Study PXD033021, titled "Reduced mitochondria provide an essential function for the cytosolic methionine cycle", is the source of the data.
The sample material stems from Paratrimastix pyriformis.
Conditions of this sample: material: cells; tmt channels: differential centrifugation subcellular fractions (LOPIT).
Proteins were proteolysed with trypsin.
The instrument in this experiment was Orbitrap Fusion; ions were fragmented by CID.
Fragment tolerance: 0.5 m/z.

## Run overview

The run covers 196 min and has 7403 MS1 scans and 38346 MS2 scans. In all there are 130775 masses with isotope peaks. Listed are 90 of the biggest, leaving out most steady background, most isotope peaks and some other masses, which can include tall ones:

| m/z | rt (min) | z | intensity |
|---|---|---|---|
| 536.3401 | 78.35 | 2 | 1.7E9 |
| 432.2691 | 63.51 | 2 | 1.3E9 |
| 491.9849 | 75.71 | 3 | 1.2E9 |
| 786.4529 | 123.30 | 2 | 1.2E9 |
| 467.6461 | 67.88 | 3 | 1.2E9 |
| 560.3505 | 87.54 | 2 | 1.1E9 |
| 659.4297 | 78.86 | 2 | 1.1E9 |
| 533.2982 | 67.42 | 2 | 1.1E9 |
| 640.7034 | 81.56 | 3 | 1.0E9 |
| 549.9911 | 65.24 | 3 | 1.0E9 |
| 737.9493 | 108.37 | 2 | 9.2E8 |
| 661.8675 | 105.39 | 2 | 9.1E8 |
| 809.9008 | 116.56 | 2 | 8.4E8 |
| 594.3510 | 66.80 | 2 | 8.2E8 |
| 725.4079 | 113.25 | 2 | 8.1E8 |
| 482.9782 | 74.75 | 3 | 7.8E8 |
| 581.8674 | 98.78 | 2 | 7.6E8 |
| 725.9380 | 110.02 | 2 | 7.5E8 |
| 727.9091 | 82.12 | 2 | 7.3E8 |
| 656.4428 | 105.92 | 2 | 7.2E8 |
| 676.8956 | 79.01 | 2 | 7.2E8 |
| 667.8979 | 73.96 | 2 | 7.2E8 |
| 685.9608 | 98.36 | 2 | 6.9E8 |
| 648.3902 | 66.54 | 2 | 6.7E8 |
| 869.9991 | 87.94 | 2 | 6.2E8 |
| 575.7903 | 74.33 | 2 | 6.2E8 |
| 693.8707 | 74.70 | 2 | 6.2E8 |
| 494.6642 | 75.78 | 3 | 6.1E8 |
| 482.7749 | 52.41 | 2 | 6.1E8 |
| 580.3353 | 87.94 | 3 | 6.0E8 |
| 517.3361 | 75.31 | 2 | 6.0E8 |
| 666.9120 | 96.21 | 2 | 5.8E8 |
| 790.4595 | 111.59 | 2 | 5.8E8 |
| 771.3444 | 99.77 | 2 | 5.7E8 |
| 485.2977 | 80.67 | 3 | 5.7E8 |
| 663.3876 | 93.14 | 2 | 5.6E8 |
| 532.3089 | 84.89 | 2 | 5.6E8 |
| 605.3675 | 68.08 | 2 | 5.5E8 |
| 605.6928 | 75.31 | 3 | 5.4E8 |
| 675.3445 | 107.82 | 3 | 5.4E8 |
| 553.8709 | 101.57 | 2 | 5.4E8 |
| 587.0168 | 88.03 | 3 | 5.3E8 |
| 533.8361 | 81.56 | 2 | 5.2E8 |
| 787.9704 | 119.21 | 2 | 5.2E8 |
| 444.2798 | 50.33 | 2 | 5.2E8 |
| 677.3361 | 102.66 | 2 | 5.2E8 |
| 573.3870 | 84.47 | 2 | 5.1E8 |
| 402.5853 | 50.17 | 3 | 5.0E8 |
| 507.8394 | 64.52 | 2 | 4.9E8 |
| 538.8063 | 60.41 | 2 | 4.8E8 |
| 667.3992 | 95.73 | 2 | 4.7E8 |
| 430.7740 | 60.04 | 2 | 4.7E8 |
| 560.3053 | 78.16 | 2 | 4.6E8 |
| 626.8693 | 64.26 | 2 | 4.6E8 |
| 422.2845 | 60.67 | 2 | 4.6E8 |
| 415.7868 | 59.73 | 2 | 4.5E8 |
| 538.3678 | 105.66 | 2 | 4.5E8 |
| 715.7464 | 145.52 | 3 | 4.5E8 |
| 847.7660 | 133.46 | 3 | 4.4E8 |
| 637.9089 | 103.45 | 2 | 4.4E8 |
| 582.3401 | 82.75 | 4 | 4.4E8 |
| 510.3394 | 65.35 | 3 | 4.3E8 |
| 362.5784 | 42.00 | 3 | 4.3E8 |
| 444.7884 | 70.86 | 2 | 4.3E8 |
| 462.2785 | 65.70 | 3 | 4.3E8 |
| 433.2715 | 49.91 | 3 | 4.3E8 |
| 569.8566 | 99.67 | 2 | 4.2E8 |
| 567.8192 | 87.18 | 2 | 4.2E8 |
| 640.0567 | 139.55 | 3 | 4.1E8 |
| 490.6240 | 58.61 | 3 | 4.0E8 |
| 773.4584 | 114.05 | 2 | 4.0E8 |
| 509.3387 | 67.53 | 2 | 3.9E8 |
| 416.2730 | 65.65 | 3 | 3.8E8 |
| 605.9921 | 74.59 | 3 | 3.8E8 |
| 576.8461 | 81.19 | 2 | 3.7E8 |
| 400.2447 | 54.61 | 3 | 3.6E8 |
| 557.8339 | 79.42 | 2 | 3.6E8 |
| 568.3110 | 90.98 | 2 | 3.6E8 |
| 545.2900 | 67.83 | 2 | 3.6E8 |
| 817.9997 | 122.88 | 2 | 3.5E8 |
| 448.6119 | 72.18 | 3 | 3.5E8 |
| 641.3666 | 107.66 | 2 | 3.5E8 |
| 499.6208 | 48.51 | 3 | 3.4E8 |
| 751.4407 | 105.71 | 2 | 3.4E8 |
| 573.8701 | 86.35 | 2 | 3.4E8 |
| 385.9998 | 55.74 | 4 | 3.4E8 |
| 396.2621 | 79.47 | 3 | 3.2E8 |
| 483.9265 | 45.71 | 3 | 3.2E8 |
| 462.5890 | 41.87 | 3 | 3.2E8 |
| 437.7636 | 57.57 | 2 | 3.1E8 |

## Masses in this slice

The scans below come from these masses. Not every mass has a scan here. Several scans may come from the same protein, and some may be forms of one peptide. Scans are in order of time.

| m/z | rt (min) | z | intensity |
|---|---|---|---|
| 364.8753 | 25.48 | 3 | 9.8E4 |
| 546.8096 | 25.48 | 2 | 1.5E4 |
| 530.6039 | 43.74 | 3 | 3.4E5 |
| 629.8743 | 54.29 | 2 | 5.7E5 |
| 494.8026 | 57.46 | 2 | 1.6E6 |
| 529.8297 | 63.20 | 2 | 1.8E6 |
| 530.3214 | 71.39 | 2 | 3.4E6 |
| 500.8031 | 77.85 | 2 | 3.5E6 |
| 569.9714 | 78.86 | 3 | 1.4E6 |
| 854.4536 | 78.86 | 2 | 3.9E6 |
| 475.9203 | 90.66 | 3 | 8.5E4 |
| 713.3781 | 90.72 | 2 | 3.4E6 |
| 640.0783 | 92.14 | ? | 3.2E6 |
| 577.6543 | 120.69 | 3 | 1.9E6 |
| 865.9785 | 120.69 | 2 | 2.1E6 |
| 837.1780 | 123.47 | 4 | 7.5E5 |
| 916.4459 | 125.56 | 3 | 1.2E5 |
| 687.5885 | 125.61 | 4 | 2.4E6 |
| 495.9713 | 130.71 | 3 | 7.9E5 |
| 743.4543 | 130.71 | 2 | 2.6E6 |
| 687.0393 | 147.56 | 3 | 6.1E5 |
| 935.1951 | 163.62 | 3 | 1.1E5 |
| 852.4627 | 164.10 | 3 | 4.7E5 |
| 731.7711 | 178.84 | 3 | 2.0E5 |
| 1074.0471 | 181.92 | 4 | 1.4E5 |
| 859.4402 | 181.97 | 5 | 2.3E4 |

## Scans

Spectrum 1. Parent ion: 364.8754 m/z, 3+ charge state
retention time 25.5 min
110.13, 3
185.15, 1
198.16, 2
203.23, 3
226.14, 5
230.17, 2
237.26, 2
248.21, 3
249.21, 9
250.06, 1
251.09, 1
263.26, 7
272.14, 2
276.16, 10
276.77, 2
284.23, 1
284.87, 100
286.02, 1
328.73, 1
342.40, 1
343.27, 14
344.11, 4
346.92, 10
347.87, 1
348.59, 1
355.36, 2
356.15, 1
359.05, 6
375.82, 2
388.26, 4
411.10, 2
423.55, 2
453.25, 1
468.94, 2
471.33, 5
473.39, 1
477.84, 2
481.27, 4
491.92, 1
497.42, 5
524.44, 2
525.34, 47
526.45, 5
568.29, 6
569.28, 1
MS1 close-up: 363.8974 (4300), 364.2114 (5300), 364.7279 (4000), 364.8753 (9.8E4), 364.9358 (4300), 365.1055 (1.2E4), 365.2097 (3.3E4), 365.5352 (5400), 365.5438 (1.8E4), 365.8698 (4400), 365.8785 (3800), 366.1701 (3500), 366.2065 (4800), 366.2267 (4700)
Best hit: [TMT6plex]-TGHPQAPR
Conf.: 99%
Source protein: ATP-dependent RNA helicase RhlE (PAPYR_6451, A0ABQ8UGM7)
Peak labels:
110.13 imm(H)
263.26 b3²⁺
284.87 y5²⁺
343.27 y3
375.82 b5²⁺
388.26 b2
471.33 y4
497.42 a3
525.34 b3
526.45 b3 isotope
568.29 y5
569.28 y5 isotope

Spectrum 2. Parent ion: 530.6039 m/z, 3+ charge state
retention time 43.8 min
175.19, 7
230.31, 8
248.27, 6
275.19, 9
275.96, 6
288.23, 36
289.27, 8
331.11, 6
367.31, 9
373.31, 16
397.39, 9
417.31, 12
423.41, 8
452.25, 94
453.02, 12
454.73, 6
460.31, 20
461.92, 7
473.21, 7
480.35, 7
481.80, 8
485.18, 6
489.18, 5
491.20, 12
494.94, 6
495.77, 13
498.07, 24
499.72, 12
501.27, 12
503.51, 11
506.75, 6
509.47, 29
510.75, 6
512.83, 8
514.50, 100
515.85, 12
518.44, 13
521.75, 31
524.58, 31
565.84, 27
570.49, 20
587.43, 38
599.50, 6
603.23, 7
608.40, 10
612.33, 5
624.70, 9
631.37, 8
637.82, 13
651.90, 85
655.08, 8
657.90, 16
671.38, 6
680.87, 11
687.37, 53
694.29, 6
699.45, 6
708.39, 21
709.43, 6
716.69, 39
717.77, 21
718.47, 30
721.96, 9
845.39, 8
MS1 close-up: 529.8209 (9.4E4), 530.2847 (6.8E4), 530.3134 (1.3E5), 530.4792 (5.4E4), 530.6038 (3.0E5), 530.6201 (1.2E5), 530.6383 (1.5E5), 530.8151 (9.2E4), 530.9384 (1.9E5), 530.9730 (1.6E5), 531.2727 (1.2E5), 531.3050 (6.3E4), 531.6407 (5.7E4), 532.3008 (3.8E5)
Best hit: [TMT6plex]-TEERPSEDELR
Conf.: 65%
Competing matches: something else, probability 35%
Source protein: Choline-binding surface protein A (PAPYR_7693, A0ABQ8UF18), if the peptide is right
Peak labels:
175.19 y1
288.23 y2
373.31 b4²⁺
417.31 y3
423.41 y7²⁺
460.31 b2
501.27 y8²⁺
524.58 precursor-H2O³⁺
565.84 y9²⁺
587.43 b8²⁺
651.90 b9²⁺
708.39 b10²⁺
845.39 y7

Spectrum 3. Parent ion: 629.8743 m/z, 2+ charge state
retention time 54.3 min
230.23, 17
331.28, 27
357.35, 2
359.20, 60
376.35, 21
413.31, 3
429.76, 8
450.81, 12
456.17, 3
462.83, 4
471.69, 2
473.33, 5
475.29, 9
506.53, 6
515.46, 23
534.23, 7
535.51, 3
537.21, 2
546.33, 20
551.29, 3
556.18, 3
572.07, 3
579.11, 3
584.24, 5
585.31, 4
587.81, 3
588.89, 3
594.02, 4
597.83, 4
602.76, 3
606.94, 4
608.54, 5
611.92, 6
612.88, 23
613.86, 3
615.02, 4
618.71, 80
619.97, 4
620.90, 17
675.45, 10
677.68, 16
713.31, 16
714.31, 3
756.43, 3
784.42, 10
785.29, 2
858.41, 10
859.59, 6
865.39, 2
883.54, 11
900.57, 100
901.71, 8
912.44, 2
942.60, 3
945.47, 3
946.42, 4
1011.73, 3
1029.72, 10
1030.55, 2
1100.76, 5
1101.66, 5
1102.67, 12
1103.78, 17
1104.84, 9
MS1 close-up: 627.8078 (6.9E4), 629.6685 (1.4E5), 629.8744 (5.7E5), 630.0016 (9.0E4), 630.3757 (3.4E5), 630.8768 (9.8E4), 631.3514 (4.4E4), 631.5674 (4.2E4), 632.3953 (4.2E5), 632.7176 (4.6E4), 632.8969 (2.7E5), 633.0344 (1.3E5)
Best hit: [TMT6plex]-EPQEAVK[TMT6plex]
Conf.: 99%
Source protein: Uncharacterized protein (PAPYR_3381, A0ABQ8UQP6)
Peak labels:
331.28 a1
359.20 b1
376.35 y1
450.81 y6²⁺
456.17 b2
475.29 y2
546.33 y3
584.24 b3
620.90 precursor-H2O²⁺
675.45 y4
713.31 b4
714.31 b4 isotope
756.43 a5
784.42 b5
785.29 b5 isotope
865.39 b6-H2O
883.54 b6
900.57 y6
901.71 y6 isotope

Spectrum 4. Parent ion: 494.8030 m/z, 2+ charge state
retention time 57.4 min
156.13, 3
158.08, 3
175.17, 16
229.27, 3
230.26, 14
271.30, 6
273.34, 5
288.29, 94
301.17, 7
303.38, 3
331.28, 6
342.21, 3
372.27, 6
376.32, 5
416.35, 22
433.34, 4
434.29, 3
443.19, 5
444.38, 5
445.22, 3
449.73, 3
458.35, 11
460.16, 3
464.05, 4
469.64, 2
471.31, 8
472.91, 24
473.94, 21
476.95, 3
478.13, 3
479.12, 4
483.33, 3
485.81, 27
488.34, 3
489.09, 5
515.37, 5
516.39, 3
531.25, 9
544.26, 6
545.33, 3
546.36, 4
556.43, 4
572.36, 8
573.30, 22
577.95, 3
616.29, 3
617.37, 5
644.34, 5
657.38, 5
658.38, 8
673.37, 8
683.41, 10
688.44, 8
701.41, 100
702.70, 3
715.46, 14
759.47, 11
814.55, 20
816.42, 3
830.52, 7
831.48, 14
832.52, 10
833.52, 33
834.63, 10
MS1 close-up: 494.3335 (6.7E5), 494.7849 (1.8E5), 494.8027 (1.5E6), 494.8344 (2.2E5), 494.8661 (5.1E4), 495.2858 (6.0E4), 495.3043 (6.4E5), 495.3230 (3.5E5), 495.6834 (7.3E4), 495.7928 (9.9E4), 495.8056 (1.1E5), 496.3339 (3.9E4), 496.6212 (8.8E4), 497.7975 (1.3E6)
Best hit: [TMT6plex]-AAVTELR
Conf.: 80%
Competing matches: something else, probability 20%
Source protein: ATP-dependent RNA helicase RhlE (PAPYR_6451, A0ABQ8UGM7), if the peptide is right
Peak labels:
158.08 y1-NH3
175.17 y1
288.29 y2
301.17 b1
372.27 b2
471.31 b3
485.81 precursor-H2O²⁺
572.36 b4
617.37 y5
683.41 b5-H2O
688.44 y6
701.41 b5
814.55 b6

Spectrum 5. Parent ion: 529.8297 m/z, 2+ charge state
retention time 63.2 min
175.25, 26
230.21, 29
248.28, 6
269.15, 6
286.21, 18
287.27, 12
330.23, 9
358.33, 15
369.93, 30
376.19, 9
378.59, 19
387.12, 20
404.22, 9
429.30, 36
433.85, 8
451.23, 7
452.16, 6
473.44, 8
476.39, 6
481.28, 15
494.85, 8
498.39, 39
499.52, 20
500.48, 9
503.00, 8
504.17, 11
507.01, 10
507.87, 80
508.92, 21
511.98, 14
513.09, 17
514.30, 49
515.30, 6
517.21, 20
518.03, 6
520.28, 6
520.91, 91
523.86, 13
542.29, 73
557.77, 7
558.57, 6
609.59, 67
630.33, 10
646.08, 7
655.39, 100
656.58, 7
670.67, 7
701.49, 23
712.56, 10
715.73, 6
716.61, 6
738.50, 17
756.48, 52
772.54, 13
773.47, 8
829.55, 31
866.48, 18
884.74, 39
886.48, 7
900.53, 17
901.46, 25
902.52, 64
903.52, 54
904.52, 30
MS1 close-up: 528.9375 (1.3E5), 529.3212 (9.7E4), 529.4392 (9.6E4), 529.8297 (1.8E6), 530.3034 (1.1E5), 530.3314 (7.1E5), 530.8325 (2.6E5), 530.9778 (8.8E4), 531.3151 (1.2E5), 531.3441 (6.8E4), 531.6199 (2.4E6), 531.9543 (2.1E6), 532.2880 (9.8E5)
Best hit: [TMT6plex]-GAALLTQR
Conf.: 99%
Source protein: Uncharacterized protein (PAPYR_3381, A0ABQ8UQP6)
Peak labels:
175.25 y1
286.21 y2-NH3
330.23 a2
358.33 b2
387.12 y3-NH3 or y7²⁺
404.22 y3
429.30 b3
517.21 y4
518.03 y4 isotope
520.91 precursor-H2O²⁺
542.29 b4
630.33 y5
655.39 b5
656.58 b5 isotope
701.49 y6
738.50 b6-H2O
756.48 b6
772.54 y7
773.47 y7 isotope
866.48 b7-H2O
884.74 b7

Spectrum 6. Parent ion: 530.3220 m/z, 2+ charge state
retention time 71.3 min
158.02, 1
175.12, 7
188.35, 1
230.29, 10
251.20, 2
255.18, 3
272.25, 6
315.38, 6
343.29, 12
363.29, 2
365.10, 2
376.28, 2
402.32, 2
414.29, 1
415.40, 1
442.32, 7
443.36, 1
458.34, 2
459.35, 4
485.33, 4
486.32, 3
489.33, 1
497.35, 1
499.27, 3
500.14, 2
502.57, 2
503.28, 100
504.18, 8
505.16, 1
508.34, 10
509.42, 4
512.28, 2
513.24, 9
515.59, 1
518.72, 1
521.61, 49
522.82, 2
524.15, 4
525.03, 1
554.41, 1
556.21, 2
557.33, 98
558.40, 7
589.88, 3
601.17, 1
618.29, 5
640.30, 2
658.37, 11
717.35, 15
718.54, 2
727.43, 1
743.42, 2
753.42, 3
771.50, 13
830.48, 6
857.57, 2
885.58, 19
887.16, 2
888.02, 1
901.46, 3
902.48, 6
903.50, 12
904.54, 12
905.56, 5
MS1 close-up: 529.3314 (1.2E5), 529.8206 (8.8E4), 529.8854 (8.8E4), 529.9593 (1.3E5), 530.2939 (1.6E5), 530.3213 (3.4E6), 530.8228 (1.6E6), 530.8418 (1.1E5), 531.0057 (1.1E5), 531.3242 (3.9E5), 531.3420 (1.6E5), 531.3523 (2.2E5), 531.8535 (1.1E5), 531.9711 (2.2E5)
Best hit: [TMT6plex]-VLDTLGGR
Conf.: 90%
Competing matches: [TMT6plex]-LVDTLGGR, probability 10%
The order of two neighbouring residues is in doubt.
Source protein: ATP-dependent RNA helicase RhlE (PAPYR_6451, A0ABQ8UGM7)
Peak labels, taking the likeliest candidate:
175.12 y1
442.32 b2
443.36 b2 isotope
485.33 y5-H2O
503.28 y5
504.18 y5 isotope
521.61 precursor-H2O²⁺
557.33 b3
558.40 b3 isotope
618.29 y6
658.37 b4
753.42 b5-H2O
771.50 b5
857.57 a7
885.58 b7

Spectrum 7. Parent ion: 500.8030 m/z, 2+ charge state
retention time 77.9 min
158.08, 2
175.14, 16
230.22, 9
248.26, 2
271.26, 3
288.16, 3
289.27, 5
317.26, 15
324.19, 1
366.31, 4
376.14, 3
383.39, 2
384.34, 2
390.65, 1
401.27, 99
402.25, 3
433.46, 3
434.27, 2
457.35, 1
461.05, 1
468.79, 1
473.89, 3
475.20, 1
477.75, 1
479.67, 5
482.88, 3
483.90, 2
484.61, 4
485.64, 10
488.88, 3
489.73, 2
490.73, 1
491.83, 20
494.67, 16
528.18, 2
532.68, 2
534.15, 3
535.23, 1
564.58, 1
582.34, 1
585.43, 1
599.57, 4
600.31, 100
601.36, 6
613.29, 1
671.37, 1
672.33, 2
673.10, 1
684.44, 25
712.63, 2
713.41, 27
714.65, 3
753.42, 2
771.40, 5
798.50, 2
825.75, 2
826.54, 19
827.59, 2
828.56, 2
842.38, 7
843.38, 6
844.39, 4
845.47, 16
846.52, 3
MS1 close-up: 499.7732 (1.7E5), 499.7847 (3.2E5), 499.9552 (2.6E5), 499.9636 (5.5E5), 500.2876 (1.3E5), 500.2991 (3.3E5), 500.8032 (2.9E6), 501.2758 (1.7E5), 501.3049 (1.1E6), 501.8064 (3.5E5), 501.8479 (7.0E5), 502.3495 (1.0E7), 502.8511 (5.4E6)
Best hit: [TMT6plex]-SPADLIR
Conf.: 75%
Competing matches: something else, probability 25%
Source protein: ATP-dependent RNA helicase RhlE (PAPYR_6451, A0ABQ8UGM7), if the peptide is right
Peak labels:
158.08 y1-NH3
175.14 y1
271.26 y2-NH3
288.16 y2
289.27 a1
317.26 b1
401.27 y3
402.25 y3 isotope
491.83 precursor-H2O²⁺
600.31 b4
601.36 b4 isotope
684.44 y6
713.41 b5
798.50 a6
826.54 b6
827.59 b6 isotope

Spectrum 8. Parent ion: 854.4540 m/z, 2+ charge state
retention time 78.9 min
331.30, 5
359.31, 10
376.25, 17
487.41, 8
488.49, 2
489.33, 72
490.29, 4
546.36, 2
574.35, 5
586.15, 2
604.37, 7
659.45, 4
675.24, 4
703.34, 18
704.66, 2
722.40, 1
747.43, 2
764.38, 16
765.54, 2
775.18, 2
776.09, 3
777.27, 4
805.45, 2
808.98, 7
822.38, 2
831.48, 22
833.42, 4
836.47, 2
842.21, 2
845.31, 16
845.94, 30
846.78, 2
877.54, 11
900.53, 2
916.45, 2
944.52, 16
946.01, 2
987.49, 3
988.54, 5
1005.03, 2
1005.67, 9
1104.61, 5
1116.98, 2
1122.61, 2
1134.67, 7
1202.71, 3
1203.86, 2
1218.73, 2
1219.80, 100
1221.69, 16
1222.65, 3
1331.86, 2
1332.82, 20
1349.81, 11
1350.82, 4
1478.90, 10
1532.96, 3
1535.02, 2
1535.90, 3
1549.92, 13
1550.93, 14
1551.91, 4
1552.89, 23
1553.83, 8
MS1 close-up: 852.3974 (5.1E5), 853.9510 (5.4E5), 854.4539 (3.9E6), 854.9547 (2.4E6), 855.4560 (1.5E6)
Best hit: [TMT6plex]-EQSEQLC[Carbamidomethyl]DLK[TMT6plex]
Conf.: 99%
Source protein: ATP-dependent RNA helicase RhlE (PAPYR_6451, A0ABQ8UGM7)
Peak labels:
331.30 a1
359.31 b1
376.25 y1
487.41 b2
488.49 b2 isotope
489.33 y2
490.29 y2 isotope
546.36 a3
574.35 b3
604.37 y3
703.34 b4
747.43 y4-NH3
764.38 y4
765.54 y4 isotope
831.48 b5
845.31 precursor-H2O²⁺
877.54 y5
916.45 a6
944.52 b6
987.49 y6-H2O
988.54 y6-NH3
1005.67 y6
1104.61 b7
1134.67 y7
1202.71 b8-NH3
1219.80 b8
1221.69 y8
1222.65 y8 isotope
1331.86 y9-H2O
1332.82 b9 or y9-NH3
1349.81 y9
1350.82 y9 isotope

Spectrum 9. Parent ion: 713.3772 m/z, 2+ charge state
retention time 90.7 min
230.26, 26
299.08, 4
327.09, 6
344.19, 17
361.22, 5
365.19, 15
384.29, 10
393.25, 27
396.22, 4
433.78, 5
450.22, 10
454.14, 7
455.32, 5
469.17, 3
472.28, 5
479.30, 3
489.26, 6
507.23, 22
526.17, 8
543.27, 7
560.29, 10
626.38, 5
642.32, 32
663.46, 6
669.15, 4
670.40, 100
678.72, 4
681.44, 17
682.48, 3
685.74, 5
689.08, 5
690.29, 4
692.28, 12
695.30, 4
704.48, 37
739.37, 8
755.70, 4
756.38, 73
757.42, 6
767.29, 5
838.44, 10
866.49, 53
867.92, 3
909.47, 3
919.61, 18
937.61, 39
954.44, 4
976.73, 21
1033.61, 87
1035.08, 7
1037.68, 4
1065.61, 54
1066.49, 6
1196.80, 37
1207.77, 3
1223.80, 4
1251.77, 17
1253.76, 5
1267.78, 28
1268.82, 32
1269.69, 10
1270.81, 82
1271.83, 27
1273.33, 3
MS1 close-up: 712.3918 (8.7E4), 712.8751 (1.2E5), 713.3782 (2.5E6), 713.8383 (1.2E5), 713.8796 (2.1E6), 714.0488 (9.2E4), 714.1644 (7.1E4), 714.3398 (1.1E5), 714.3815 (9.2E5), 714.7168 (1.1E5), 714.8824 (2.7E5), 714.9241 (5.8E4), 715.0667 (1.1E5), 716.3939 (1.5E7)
Best hit: [TMT6plex]-YGGYPVAQWR
Conf.: 99%
Source protein: ATP-dependent RNA helicase RhlE (PAPYR_6451, A0ABQ8UGM7)
Peak labels:
344.19 y2-NH3
361.22 y2
365.19 a1
393.25 b1
450.22 b2
472.28 y3-NH3
479.30 a3
507.23 b3
543.27 y4-NH3
560.29 y4
642.32 a4 or y5-NH3
670.40 b4
704.48 precursor-H2O²⁺
756.38 y6
757.42 y6 isotope
767.29 b5
838.44 a6
866.49 b6
909.47 a7
919.61 y7
937.61 b7
976.73 y8
1033.61 y9
1037.68 a8
1065.61 b8
1066.49 b8 isotope
1251.77 b9

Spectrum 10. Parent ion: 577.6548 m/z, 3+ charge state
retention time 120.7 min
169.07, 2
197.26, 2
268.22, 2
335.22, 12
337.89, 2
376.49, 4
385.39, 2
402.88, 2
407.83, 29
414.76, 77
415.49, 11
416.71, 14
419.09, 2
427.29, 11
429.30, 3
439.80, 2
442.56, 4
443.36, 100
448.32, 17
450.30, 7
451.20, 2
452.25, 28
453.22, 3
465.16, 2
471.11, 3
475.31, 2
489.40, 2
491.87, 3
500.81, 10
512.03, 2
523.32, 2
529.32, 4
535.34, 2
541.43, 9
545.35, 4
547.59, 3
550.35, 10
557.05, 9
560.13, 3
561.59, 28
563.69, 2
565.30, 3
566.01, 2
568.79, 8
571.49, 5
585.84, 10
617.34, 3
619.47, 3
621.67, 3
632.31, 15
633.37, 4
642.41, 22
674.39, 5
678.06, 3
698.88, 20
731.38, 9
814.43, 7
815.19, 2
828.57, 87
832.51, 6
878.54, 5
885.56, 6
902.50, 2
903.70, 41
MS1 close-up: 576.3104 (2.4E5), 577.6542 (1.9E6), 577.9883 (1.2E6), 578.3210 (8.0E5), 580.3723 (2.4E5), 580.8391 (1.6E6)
Best hit: [TMT6plex]-AMLEGTAPVAILC[Carbamidomethyl]R
Conf.: 99%
Source protein: Uncharacterized protein (PAPYR_3381, A0ABQ8UQP6)
Peak labels:
335.22 y2
414.76 y7²⁺
443.36 b7-H2O²⁺
448.32 y3
450.30 y8²⁺
452.25 b7²⁺
500.81 y9²⁺ or b8²⁺
529.32 y10²⁺
541.43 b9-H2O²⁺
545.35 b3
550.35 b9²⁺
561.59 y4
585.84 b10²⁺
632.31 y5
633.37 y5 isotope
642.41 b11²⁺
674.39 b4
698.88 b12²⁺
731.38 b5 or y6
828.57 y7
832.51 b6
885.56 b7-H2O
903.70 b7

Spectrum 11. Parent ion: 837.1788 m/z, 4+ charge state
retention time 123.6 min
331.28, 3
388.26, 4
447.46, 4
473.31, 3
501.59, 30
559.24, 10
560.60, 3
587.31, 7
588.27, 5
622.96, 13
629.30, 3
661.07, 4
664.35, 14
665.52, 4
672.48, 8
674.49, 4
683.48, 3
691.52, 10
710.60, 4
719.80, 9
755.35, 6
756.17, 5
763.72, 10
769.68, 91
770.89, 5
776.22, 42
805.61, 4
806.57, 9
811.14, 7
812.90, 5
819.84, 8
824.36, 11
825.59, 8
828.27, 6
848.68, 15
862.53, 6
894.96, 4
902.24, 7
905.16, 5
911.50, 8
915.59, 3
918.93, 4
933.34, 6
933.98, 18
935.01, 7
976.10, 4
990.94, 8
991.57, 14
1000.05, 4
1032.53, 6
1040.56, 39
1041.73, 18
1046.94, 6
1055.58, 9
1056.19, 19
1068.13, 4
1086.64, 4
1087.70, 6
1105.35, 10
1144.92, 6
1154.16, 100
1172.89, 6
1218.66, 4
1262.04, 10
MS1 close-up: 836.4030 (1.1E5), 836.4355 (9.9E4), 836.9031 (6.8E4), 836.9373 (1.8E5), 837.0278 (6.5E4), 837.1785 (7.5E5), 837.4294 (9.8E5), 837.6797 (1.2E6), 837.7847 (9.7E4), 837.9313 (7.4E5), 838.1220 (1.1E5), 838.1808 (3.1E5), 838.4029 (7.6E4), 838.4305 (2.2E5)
Best hit: [TMT6plex]-SALYC[Carbamidomethyl]SEPVEDGLWQHLEYRPLINAR
Conf.: 99%
Source protein: ATP-dependent RNA helicase RhlE (PAPYR_6451, A0ABQ8UGM7)
Peak labels:
388.26 b2
501.59 b3 or y8²⁺
622.96 y15³⁺ or y10²⁺
664.35 b4
683.48 y6
691.52 y11²⁺
769.68 y19³⁺
806.57 b5-H2O or y20-H2O³⁺
824.36 b5
848.68 y13²⁺
905.16 y14²⁺
911.50 b6
918.93 b14²⁺
933.98 y15²⁺
1040.56 b7
1041.73 b7 isotope
1055.58 y17²⁺
1105.35 y18²⁺
1262.04 y21²⁺

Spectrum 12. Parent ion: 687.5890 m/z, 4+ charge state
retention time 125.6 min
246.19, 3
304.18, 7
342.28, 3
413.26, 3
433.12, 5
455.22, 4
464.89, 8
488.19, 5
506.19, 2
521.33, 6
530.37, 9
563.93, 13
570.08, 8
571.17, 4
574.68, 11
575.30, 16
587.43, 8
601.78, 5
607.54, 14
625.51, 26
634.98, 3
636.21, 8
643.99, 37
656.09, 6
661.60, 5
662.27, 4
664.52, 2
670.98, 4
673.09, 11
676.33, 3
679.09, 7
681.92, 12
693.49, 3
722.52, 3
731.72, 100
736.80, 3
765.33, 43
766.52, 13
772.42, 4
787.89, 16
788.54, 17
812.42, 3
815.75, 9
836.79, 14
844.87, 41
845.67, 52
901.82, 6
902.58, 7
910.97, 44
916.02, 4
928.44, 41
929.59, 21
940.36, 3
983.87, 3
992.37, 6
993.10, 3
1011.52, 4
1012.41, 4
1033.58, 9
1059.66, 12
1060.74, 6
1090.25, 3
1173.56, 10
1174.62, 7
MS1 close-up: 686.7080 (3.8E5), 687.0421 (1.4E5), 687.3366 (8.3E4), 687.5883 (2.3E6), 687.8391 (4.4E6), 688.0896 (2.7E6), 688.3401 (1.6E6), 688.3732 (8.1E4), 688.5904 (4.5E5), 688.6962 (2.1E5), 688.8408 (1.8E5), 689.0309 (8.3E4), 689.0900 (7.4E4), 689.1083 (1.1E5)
Best hit: [TMT6plex]-SGFDEYMNLVLTHAQEIHEER
Conf.: 99%
Source protein: Small nuclear ribonucleoprotein E (PAPYR_3546, A0ABQ8US44)
Peak labels:
304.18 y2
342.28 y5²⁺
433.12 y3
521.33 b3
530.37 b7²⁺
563.93 y14³⁺
607.54 y15³⁺
625.51 y10²⁺
636.21 b4
643.99 b9²⁺
673.09 y11-H2O²⁺
681.92 y11²⁺
693.49 b10²⁺
731.72 y12²⁺
765.33 b5
766.52 b5 isotope
787.89 y13²⁺
812.42 y6
815.75 b19³⁺
844.87 y14²⁺
928.44 b6
929.59 b6 isotope
1011.52 y8
1173.56 b8
1174.62 b8 isotope

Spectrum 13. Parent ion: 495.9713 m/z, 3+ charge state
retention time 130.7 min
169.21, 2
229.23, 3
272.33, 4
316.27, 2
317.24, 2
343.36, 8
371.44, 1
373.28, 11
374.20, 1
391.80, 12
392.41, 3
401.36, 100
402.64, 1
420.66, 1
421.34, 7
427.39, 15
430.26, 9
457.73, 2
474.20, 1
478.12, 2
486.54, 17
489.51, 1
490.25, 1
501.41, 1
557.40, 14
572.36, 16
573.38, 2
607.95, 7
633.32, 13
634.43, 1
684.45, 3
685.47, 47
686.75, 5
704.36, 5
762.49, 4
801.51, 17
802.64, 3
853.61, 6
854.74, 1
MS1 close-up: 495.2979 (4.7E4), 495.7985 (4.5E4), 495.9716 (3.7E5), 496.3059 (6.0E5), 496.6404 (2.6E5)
Best hit: [TMT6plex]-LSAALPAFITPR
Conf.: 99%
Source protein: Uncharacterized protein (PAPYR_3381, A0ABQ8UQP6)
Peak labels:
272.33 y2
317.24 y5²⁺
343.36 b1
373.28 y3
374.20 y3 isotope
391.80 b6²⁺
401.36 y7²⁺
427.39 b7²⁺
430.26 b2
457.73 y8²⁺
486.54 y4
557.40 b9²⁺
572.36 b4 or y11²⁺
607.95 b10²⁺
633.32 y5
634.43 y5 isotope
685.47 b5
704.36 y6
801.51 y7
802.64 y7 isotope
853.61 b7
854.74 b7 isotope

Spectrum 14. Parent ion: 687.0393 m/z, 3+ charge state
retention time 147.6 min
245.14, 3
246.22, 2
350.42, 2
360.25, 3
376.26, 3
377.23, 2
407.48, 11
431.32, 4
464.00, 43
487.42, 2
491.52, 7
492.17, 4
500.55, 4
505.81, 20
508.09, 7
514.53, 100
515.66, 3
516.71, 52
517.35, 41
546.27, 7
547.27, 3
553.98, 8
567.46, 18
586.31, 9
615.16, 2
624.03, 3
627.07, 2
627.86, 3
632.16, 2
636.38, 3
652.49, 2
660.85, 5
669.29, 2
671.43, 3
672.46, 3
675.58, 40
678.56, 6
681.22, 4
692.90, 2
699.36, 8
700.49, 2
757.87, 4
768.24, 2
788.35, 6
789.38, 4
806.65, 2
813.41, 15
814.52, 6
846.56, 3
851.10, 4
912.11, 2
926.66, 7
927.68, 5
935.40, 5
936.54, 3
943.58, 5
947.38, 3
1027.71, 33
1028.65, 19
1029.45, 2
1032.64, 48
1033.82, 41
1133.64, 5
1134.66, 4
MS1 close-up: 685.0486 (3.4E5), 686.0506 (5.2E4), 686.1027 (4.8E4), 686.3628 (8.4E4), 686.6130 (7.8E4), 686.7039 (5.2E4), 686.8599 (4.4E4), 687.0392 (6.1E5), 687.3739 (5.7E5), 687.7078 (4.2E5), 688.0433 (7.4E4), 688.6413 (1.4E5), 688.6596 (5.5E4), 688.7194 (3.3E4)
Best hit: [TMT6plex]-DLQINLTPFLEDANAR
Conf.: 99%
Source protein: Serine/arginine repetitive matrix protein 1 (PAPYR_3492, A0ABQ8UNQ5)
Peak labels:
360.25 y3
407.48 b5²⁺
431.32 y4
464.00 b6²⁺
514.53 b7²⁺
516.71 y9²⁺
546.27 y5
547.27 y5 isotope
553.98 b8-H2O²⁺
567.46 y10²⁺
586.31 b3
624.03 y11²⁺
636.38 b9²⁺
675.58 y6
699.36 b4
700.49 b4 isotope
788.35 y7
789.38 y7 isotope
813.41 b5
814.52 b5 isotope
926.66 b6
935.40 y8
936.54 y8 isotope
1027.71 b7
1028.65 b7 isotope
1032.64 y9
1133.64 y10
1134.66 y10 isotope

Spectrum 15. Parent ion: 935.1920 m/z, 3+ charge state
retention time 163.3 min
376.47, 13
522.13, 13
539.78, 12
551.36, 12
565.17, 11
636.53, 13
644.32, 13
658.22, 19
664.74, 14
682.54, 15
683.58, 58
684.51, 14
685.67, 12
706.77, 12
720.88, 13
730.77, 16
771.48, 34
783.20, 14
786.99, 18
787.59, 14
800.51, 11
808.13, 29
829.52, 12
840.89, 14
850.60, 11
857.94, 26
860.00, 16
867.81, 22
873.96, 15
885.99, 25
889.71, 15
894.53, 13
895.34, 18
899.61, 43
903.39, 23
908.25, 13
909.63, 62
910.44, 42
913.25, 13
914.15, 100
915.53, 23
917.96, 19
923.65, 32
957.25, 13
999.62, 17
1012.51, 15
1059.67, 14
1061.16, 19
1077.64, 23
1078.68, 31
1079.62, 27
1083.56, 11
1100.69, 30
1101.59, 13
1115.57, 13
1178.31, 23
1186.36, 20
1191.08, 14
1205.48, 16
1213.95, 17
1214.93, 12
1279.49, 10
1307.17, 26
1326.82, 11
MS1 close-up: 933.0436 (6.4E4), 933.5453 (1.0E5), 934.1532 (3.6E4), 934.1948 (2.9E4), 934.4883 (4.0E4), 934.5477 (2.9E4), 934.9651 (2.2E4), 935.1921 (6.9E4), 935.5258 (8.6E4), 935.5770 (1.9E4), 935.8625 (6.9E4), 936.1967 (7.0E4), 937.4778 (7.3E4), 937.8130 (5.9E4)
Best hit: [TMT6plex]-VLGALPEPAIEGTLLTDLIHAM[Oxidation]QR
Conf.: 99%
Source protein: Uncharacterized protein (PAPYR_3381, A0ABQ8UQP6)
Peak labels:
658.22 y5
683.58 b5
684.51 b5 isotope
771.48 y6
899.61 y16²⁺
903.39 b16²⁺
909.63 b7
910.44 b7 isotope
999.62 y8
1012.51 y18²⁺
1059.67 b9-H2O
1061.16 y19²⁺
1077.64 b9
1083.56 y9-NH3
1100.69 y9
1101.59 y9 isotope
1326.82 y11

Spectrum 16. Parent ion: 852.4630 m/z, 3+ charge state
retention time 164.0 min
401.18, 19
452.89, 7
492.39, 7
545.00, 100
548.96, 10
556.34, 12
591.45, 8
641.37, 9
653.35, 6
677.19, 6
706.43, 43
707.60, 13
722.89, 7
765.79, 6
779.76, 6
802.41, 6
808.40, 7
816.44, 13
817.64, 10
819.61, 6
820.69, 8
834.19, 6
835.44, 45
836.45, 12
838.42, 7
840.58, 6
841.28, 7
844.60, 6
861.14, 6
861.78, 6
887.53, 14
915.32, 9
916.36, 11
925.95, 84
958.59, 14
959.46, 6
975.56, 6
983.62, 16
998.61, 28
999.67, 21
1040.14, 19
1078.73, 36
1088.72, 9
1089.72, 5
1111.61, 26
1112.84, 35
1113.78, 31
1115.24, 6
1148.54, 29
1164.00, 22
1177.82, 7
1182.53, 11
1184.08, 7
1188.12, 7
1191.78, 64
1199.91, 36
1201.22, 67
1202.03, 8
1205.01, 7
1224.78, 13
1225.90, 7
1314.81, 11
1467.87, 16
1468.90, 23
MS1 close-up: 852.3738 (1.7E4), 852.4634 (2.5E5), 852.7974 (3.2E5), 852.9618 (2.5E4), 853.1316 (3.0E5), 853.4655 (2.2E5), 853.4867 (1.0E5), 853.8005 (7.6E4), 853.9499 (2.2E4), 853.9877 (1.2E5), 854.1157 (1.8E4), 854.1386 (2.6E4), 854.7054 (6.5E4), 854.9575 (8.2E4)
Best hit: [TMT6plex]-TFIDEYLLGADLAAYLRPER
Conf.: 99%
Source protein: ATP-dependent RNA helicase RhlE (PAPYR_6451, A0ABQ8UGM7)
Peak labels:
401.18 y3
452.89 y7²⁺
545.00 y9²⁺
556.34 b7²⁺
591.45 b3
641.37 b9²⁺
653.35 y5-NH3
677.19 b10²⁺
706.43 b4
707.60 b4 isotope
722.89 y13²⁺
779.76 y14²⁺
816.44 y6-NH3
835.44 b5
836.45 b5 isotope
861.14 y15²⁺
887.53 y7-NH3
925.95 y16²⁺
958.59 y8-NH3
959.46 y8-NH3 isotope
975.56 y8
998.61 b6
999.67 b6 isotope
1088.72 y9
1089.72 y9 isotope
1111.61 b7
1112.84 y19²⁺
1224.78 b8
1225.90 b8 isotope
1467.87 b11

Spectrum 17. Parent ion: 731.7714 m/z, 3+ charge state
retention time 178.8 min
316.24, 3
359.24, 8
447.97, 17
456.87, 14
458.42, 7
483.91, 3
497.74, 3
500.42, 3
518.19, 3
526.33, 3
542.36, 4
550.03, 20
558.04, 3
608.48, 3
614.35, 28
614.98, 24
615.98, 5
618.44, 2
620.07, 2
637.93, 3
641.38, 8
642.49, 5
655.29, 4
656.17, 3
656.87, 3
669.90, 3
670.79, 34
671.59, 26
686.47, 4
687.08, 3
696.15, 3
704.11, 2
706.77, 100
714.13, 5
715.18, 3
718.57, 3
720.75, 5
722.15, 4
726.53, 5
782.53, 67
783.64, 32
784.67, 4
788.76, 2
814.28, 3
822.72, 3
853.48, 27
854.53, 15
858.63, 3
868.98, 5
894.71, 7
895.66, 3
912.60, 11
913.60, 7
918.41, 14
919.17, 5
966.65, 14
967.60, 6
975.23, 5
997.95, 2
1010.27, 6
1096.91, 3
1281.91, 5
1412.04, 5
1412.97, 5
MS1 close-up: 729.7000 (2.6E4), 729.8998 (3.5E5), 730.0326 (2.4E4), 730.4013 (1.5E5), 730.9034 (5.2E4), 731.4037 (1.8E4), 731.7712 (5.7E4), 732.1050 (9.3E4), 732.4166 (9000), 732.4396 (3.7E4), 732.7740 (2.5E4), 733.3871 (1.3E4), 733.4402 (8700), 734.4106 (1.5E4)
Best hit: [TMT6plex]-ALGALASVWELAPQVVLAR
Conf.: 99%
Source protein: Uncharacterized protein (PAPYR_3381, A0ABQ8UQP6)
Peak labels:
359.24 y3
456.87 b8²⁺
458.42 y4
483.91 y9²⁺
542.36 b4
550.03 b9²⁺
614.35 b10²⁺
641.38 y11²⁺
670.79 b11²⁺
706.77 b12²⁺
726.53 b6
782.53 y7
783.64 y7 isotope
853.48 y8
854.53 y8 isotope
912.60 b8
913.60 b8 isotope
918.41 b16²⁺
966.65 y9
967.60 y9 isotope
1010.27 b18²⁺
1281.91 y11

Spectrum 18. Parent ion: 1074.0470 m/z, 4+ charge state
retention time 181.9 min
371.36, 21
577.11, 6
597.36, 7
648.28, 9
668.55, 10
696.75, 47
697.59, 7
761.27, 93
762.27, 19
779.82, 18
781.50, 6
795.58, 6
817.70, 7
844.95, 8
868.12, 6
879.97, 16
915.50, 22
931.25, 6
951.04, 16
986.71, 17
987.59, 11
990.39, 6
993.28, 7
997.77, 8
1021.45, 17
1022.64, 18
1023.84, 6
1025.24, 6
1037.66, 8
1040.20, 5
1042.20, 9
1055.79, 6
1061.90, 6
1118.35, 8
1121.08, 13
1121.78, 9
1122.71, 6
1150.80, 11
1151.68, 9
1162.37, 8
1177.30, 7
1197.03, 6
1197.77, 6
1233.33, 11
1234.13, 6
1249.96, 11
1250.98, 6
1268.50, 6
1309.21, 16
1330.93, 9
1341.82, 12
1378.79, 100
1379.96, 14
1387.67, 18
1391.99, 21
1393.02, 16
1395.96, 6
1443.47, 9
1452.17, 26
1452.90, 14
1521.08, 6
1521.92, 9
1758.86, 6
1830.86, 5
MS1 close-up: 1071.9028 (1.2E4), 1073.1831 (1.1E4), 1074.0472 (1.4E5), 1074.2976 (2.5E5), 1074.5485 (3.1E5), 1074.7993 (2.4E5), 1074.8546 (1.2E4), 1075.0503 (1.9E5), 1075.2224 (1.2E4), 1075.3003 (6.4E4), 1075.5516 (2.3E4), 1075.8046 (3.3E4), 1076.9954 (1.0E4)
Best hit: [TMT6plex]-EAFALPEAEGDQAEAAAAAEEEETLEPNQLSALALLVPR
Conf.: 90%
Source protein: Uncharacterized protein (PAPYR_3381, A0ABQ8UQP6)
Peak labels:
371.36 y3
597.36 y5
648.28 b4 or y12²⁺
668.55 y6
696.75 y13²⁺
761.27 y14²⁺ or b5
781.50 y7
817.70 y15²⁺
868.12 y16²⁺
879.97 b15²⁺
915.50 b16²⁺
951.04 b17²⁺
986.71 b18²⁺
1061.90 y19²⁺
1197.03 y22²⁺
1268.50 y24²⁺
1330.93 b24²⁺
1341.82 b11-H2O
1391.99 y13
1393.02 y13 isotope
1521.08 y14
1758.86 b15

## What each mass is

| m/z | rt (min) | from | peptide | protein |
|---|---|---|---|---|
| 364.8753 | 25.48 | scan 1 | [TMT6plex]-TGHPQAPR | ATP-dependent RNA helicase RhlE (A0ABQ8UGM7) |
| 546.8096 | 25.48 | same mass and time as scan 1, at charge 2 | [TMT6plex]-TGHPQAPR | ATP-dependent RNA helicase RhlE (A0ABQ8UGM7) |
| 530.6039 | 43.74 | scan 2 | [TMT6plex]-TEERPSEDELR (uncertain) | Choline-binding surface protein A (A0ABQ8UF18), if the peptide is right |
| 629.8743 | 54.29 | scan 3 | [TMT6plex]-EPQEAVK[TMT6plex] | Uncharacterized protein (A0ABQ8UQP6) |
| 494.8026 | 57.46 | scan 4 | [TMT6plex]-AAVTELR (uncertain) | ATP-dependent RNA helicase RhlE (A0ABQ8UGM7), if the peptide is right |
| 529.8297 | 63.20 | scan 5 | [TMT6plex]-GAALLTQR | Uncharacterized protein (A0ABQ8UQP6) |
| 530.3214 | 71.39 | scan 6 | [TMT6plex]-VLDTLGGR | ATP-dependent RNA helicase RhlE (A0ABQ8UGM7) |
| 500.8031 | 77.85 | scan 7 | [TMT6plex]-SPADLIR (uncertain) | ATP-dependent RNA helicase RhlE (A0ABQ8UGM7), if the peptide is right |
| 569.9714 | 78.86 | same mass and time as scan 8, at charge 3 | [TMT6plex]-EQSEQLC[Carbamidomethyl]DLK[TMT6plex] | ATP-dependent RNA helicase RhlE (A0ABQ8UGM7) |
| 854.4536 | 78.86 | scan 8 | [TMT6plex]-EQSEQLC[Carbamidomethyl]DLK[TMT6plex] | ATP-dependent RNA helicase RhlE (A0ABQ8UGM7) |
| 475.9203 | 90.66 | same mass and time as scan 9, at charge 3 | [TMT6plex]-YGGYPVAQWR | ATP-dependent RNA helicase RhlE (A0ABQ8UGM7) |
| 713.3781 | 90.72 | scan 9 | [TMT6plex]-YGGYPVAQWR | ATP-dependent RNA helicase RhlE (A0ABQ8UGM7) |
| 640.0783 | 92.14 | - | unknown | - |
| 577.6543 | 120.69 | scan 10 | [TMT6plex]-AMLEGTAPVAILC[Carbamidomethyl]R | Uncharacterized protein (A0ABQ8UQP6) |
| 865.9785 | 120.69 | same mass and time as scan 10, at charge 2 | [TMT6plex]-AMLEGTAPVAILC[Carbamidomethyl]R | Uncharacterized protein (A0ABQ8UQP6) |
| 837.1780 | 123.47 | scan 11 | [TMT6plex]-SALYC[Carbamidomethyl]SEPVEDGLWQHLEYRPLINAR | ATP-dependent RNA helicase RhlE (A0ABQ8UGM7) |
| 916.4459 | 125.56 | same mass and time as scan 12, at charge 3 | [TMT6plex]-SGFDEYMNLVLTHAQEIHEER | Small nuclear ribonucleoprotein E (A0ABQ8US44) |
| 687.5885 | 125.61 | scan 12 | [TMT6plex]-SGFDEYMNLVLTHAQEIHEER | Small nuclear ribonucleoprotein E (A0ABQ8US44) |
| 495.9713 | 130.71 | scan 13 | [TMT6plex]-LSAALPAFITPR | Uncharacterized protein (A0ABQ8UQP6) |
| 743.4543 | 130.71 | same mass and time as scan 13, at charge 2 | [TMT6plex]-LSAALPAFITPR | Uncharacterized protein (A0ABQ8UQP6) |
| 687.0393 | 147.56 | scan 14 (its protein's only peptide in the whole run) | [TMT6plex]-DLQINLTPFLEDANAR | Serine/arginine repetitive matrix protein 1 (A0ABQ8UNQ5) (rests on one peptide) |
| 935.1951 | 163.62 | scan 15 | [TMT6plex]-VLGALPEPAIEGTLLTDLIHAM[Oxidation]QR | Uncharacterized protein (A0ABQ8UQP6) |
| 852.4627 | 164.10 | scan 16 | [TMT6plex]-TFIDEYLLGADLAAYLRPER | ATP-dependent RNA helicase RhlE (A0ABQ8UGM7) |
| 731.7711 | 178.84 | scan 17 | [TMT6plex]-ALGALASVWELAPQVVLAR | Uncharacterized protein (A0ABQ8UQP6) |
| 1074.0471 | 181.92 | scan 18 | [TMT6plex]-EAFALPEAEGDQAEAAAAAEEEETLEPNQLSALALLVPR | Uncharacterized protein (A0ABQ8UQP6) |
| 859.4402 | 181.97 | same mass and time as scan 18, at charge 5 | [TMT6plex]-EAFALPEAEGDQAEAAAAAEEEETLEPNQLSALALLVPR | Uncharacterized protein (A0ABQ8UQP6) |

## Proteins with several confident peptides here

- Scans 1, 6, 8, 9, 11 and 16: 6 peptides of ATP-dependent RNA helicase RhlE (PAPYR_6451, A0ABQ8UGM7). These scans cover residues 232-241, 635-654, 695-702, 1250-1257, 1295-1320 and 1563-1572 of its 1858 residues. Scans 4 and 7 may belong here too.
- Scans 3, 5, 10, 13, 15, 17 and 18: 7 peptides of Uncharacterized protein (PAPYR_3381, A0ABQ8UQP6). These scans cover residues 134-152, 488-499, 687-700, 990-996, 1088-1126, 1133-1140 and 1163-1186 of its 1272 residues.